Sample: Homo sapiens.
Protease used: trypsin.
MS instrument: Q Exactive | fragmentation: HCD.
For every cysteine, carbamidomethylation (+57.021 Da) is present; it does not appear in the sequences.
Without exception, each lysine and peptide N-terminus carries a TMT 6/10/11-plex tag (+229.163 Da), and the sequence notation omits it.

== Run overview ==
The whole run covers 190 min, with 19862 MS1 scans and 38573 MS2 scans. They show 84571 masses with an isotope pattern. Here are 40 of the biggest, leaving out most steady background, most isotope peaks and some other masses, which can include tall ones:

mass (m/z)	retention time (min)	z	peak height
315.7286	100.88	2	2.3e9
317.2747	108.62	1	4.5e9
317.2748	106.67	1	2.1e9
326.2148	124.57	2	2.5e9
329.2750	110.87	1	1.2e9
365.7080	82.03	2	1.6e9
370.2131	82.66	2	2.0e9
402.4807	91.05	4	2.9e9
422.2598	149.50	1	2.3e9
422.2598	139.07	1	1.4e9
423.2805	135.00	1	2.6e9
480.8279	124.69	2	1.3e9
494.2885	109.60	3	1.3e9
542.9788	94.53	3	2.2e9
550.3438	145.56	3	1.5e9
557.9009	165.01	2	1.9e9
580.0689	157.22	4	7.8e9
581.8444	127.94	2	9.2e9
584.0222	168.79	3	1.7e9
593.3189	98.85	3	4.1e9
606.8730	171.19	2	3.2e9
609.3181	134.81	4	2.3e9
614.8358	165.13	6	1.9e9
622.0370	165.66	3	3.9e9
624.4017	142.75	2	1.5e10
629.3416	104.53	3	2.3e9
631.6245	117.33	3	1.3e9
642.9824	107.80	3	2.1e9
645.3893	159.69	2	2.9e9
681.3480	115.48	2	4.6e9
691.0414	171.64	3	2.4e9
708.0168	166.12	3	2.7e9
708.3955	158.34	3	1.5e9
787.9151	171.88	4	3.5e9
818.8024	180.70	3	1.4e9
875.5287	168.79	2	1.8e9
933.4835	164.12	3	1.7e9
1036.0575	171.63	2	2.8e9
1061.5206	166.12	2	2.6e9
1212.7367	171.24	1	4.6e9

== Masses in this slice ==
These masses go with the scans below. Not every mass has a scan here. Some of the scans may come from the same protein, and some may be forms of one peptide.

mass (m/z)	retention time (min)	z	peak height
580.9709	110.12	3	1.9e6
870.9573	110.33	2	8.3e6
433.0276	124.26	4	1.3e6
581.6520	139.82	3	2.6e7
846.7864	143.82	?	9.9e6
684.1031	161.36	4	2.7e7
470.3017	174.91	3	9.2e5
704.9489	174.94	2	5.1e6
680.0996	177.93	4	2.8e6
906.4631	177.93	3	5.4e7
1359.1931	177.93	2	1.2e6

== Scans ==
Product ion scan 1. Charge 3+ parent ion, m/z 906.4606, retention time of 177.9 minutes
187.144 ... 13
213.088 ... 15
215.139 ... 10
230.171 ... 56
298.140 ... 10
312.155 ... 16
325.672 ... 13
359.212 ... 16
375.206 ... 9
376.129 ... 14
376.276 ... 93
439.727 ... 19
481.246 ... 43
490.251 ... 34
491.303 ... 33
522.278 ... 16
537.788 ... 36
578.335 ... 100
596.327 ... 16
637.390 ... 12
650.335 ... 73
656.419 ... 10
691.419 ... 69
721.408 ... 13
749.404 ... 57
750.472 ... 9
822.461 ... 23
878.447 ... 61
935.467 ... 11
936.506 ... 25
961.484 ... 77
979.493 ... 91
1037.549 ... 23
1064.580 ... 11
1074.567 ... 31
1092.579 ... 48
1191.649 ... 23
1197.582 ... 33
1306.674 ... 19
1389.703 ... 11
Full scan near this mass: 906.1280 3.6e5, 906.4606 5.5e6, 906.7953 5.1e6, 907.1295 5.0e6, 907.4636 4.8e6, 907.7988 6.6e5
Candidates:
1. EYQVETIVDTLCTNMLSDK [99%]
Protein: Cullin-associated NEDD8-dissociated protein 1 (CAND1, Q86VP6)
Peaks accounted for: 578.34: y3, 376.28: y1, 979.49: b6, 961.48: b6-H2O, 650.34: b3, 691.42: y4, 878.45: b5, 749.40: b4, 230.17: tag ion, 1092.58: b7, 491.30: y2, 1197.58: y8, 1074.57: b7-H2O, 936.51: y6, 1037.55: y7, 822.46: y5, 1191.65: b8, 1306.67: b9, 359.21: b1, 522.28: b2, 376.13: int CTN, 187.14: int TI-CO, 721.41: a4, 1064.58: a7, 1389.70: b10-H2O, 215.14: int TI

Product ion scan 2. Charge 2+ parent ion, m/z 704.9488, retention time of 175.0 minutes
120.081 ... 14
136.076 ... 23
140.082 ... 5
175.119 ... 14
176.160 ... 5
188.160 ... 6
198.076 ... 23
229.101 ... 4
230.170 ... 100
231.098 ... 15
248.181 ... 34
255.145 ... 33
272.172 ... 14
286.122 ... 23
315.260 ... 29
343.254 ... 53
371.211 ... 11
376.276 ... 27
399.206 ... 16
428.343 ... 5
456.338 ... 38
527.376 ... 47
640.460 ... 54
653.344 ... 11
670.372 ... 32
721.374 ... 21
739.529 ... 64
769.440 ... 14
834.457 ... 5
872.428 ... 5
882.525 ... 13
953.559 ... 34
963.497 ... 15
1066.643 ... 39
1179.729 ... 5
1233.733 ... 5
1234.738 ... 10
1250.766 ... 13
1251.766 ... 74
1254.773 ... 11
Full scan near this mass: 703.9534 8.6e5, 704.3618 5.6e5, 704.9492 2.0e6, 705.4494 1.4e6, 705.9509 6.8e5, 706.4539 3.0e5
Candidates:
1. LLALVPMGIPR [99%]
Protein: Cytochrome P450 2S1 (CYP2S1, Q96SQ9)
Peaks accounted for: 230.17: tag ion, 739.53: b5, 640.46: b4, 343.25: b1, 527.38: b3, 1066.64: y10, 456.34: b2, 953.56: y9, 255.15: y2-NH3, 670.37: y6, 315.26: a1, 286.12: int PMG, 399.21: int PMGI, 272.17: y2, 769.44: y7, 175.12: y1, 882.53: y8, 653.34: y6-NH3, 428.34: a2, 229.10: int PM

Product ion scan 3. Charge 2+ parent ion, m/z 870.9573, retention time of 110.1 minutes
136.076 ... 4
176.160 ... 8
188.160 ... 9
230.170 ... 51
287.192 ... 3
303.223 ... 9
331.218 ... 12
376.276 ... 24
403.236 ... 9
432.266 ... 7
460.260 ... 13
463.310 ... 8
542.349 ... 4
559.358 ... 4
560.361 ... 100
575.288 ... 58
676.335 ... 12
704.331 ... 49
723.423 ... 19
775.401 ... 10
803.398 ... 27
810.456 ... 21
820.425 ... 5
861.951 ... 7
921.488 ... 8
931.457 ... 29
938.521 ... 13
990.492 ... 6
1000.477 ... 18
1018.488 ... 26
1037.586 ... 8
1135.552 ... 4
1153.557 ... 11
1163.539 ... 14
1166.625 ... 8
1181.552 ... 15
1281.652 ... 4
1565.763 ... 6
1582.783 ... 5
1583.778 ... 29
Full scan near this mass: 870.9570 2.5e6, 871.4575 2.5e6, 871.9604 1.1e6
Candidates:
1. TEDEVQSYPSK [99%]
Protein: Claudin-18 (CLDN18, P56856)
Peaks accounted for: 560.36: y3, 575.29: b3, 230.17: tag ion, 704.33: b4, 931.46: b6, 803.40: b5, 1018.49: b7, 376.28: y1, 810.46: y5, 723.42: y4, 1000.48: b7-H2O, 1181.55: b8, 1163.54: b8-H2O, 460.26: b2, 938.52: y6, 331.22: b1, 676.34: a4, 1153.56: a8, 775.40: a5, 303.22: a1, 463.31: y2, 921.49: y6-NH3, 1166.63: y8, 1037.59: y7, 432.27: a2, 861.95: parent-H2O^2+, 990.49: a7, 136.08: imm(Y), 1281.65: y9, 542.35: y3-H2O

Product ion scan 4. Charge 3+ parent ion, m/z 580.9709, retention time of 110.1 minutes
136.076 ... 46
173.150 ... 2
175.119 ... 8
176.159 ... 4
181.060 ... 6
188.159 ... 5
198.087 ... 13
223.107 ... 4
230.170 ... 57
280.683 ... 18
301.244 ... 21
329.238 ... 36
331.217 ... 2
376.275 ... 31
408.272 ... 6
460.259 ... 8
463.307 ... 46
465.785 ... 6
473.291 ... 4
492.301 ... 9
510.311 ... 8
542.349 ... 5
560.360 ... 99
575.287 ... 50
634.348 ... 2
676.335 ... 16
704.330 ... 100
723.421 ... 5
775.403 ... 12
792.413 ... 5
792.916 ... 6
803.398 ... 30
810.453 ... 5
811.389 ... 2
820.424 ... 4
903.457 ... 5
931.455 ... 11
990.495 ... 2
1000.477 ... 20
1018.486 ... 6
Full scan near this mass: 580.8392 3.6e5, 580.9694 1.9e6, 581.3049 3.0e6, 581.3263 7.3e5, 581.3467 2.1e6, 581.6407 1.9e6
The same neutral mass as scan 3, at another charge and at about the same time. The peaks in common include scan 3's b5, b6, b7, y1, y2, y3, y4 and y5.
Candidates:
1. TEDEVQSYPSK [99%]
Protein: Claudin-18 (CLDN18, P56856)
Peaks accounted for: 704.33: b4, 560.36: y3, 230.17: tag ion, 575.29: b3, 136.08: imm(Y), 463.31: y2, 376.28: y1, 803.40: b5, 1000.48: b7-H2O, 280.68: y3^2+, 676.34: a4, 775.40: a5, 931.46: b6, 460.26: b2, 1018.49: b7, 810.45: y5, 723.42: y4, 903.46: a6, 542.35: y3-H2O, 331.22: b1, 990.50: a7

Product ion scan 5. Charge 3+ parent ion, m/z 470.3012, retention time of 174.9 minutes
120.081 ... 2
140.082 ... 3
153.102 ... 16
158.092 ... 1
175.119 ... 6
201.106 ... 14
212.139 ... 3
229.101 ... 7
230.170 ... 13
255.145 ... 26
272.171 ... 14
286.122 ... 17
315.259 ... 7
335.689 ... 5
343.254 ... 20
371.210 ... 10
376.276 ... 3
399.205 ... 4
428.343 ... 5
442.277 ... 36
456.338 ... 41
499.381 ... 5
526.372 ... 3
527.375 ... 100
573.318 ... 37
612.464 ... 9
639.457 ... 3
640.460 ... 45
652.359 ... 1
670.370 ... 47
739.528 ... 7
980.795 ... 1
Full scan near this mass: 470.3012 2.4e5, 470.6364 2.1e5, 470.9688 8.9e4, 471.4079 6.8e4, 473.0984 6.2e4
The same neutral mass as scan 2, at another charge and at about the same time. Shared peaks include scan 2's b1, b2, b3, b4, b5, y1, y2 and y6.
Candidates:
1. LLALVPMGIPR [99%]
Protein: Cytochrome P450 2S1 (CYP2S1, Q96SQ9)
Peaks accounted for: 527.38: b3, 670.37: y6, 640.46: b4, 456.34: b2, 573.32: y5, 442.28: y4, 255.15: y2-NH3, 343.25: b1, 286.12: int PMG, 201.11: int PM-CO, 272.17: y2, 230.17: tag ion, 612.46: a4, 315.26: a1, 229.10: int PM, 739.53: b5, 175.12: y1, 335.69: y6^2+, 499.38: a3, 428.34: a2, 399.21: int PMGI, 158.09: y1-NH3

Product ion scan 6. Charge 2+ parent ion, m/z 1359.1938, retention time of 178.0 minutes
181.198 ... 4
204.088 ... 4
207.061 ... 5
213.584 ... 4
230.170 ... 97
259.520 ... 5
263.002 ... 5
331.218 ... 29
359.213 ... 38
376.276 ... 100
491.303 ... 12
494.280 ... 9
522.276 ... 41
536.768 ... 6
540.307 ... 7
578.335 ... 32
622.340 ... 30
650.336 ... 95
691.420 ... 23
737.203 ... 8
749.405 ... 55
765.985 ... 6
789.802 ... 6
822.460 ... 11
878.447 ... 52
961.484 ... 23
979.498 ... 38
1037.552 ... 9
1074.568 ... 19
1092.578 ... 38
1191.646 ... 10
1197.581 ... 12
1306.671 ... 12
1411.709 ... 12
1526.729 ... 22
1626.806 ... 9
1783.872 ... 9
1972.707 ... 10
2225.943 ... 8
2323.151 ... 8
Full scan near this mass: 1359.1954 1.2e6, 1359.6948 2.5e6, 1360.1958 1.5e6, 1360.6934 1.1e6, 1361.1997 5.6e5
Same neutral mass as scan 1, in a different charge state and at about the same time. Recurring here: scan 1's b9, y1, y2, y3, y4, y5, y7 and y8.
Candidates:
1. EYQVETIVDTLCTNMLSDK [99%]
Protein: Cullin-associated NEDD8-dissociated protein 1 (CAND1, Q86VP6)
Peaks accounted for: 376.28: y1, 230.17: tag ion, 650.34: b3, 749.41: b4, 878.45: b5, 522.28: b2, 359.21: b1, 1092.58: b7, 979.50: b6, 578.34: y3, 622.34: a3, 331.22: a1, 691.42: y4, 961.48: b6-H2O, 1526.73: y11, 1074.57: b7-H2O, 1197.58: y8, 1411.71: y10, 1306.67: b9, 491.30: y2, 822.46: y5, 1191.65: b8, 1037.55: y7, 494.28: a2

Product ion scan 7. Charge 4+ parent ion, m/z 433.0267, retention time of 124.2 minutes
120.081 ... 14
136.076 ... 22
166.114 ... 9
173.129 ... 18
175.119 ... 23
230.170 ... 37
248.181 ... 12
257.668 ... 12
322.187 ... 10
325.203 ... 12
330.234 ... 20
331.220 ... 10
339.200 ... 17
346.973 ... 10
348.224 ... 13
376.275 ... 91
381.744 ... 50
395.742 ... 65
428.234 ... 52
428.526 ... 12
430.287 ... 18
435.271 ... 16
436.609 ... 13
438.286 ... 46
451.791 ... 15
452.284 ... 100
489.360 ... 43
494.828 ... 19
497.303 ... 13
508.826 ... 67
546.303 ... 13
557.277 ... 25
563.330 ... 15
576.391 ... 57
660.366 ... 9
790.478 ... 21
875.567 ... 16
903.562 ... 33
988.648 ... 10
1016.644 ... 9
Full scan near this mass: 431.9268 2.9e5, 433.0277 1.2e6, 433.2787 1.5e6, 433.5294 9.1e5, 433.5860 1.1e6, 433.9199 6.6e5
Candidates:
1. RQYLLLHSLK [99%]
Protein: Cullin-associated NEDD8-dissociated protein 1 (CAND1, Q86VP6)
Peaks accounted for: 452.28: b5^2+, 376.28: y1, 508.83: b6^2+, 395.74: b4^2+, 576.39: y3, 489.36: y2, 230.17: tag ion, 903.56: b5, 136.08: imm(Y), 790.48: b4, 339.20: b3^2+, 875.57: a5, 348.22: y4-H2O^2+, 497.30: b2-NH3, 257.67: b2^2+, 428.53: parent-H2O^4+, 988.65: a6, 660.37: b3-NH3, 1016.64: b6

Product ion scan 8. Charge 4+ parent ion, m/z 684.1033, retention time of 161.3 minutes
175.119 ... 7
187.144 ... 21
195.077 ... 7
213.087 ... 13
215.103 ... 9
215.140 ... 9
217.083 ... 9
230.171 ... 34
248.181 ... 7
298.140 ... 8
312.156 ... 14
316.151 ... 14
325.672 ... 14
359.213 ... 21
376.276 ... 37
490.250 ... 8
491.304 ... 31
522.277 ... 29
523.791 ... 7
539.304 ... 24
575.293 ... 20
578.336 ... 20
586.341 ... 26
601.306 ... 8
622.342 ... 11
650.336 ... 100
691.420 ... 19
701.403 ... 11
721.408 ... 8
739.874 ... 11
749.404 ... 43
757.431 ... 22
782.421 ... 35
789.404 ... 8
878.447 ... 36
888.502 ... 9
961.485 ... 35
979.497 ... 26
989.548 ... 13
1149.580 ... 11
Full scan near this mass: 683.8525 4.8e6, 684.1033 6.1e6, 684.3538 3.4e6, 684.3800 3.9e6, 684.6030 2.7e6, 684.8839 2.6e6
Relative to scan 6, the neutral mass is about 16.01 Da heavier. The peaks in common include scan 6's b3, b4, b5, b6, y1, y2, y3 and y4.
Candidates:
1. EYQVETIVDTLCTNM(+15.99)LSDK [90%]
Protein: Cullin-associated NEDD8-dissociated protein 1 (CAND1, Q86VP6)
Peaks accounted for: 650.34: b3, 749.40: b4, 376.28: y1, 878.45: b5, 961.49: b6-H2O, 230.17: tag ion, 491.30: y2, 522.28: b2, 979.50: b6, 359.21: b1, 187.14: int TI-CO, 578.34: y3, 691.42: y4, 316.15: int VDT, 989.55: y7-CH4SO, 622.34: a3, 1149.58: y8-CH4SO, 888.50: y6-CH4SO, 217.08: int DT, 215.14: int TI, 215.10: int VD, 298.14: int VDT-H2O, 721.41: a4

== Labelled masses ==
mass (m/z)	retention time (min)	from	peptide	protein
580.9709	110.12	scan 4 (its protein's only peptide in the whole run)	TEDEVQSYPSK	CLDN18 (rests on one peptide)
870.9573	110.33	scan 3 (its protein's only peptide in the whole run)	TEDEVQSYPSK	CLDN18 (rests on one peptide)
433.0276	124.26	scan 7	RQYLLLHSLK	CAND1
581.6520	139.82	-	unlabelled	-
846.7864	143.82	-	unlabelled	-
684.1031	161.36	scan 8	EYQVETIVDTLCTNM(+15.99)LSDK	CAND1
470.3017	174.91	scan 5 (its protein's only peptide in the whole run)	LLALVPMGIPR	CYP2S1 (rests on one peptide)
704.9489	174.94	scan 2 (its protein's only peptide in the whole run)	LLALVPMGIPR	CYP2S1 (rests on one peptide)
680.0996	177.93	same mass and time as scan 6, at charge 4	EYQVETIVDTLCTNMLSDK	CAND1
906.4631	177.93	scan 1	EYQVETIVDTLCTNMLSDK	CAND1
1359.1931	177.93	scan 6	EYQVETIVDTLCTNMLSDK	CAND1

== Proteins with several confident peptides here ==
- Scans 1, 6, 7 and 8: 2 peptides of Cullin-associated NEDD8-dissociated protein 1 (CAND1, Q86VP6). These scans cover residues 81-99 and 905-914 of its 1230 residues.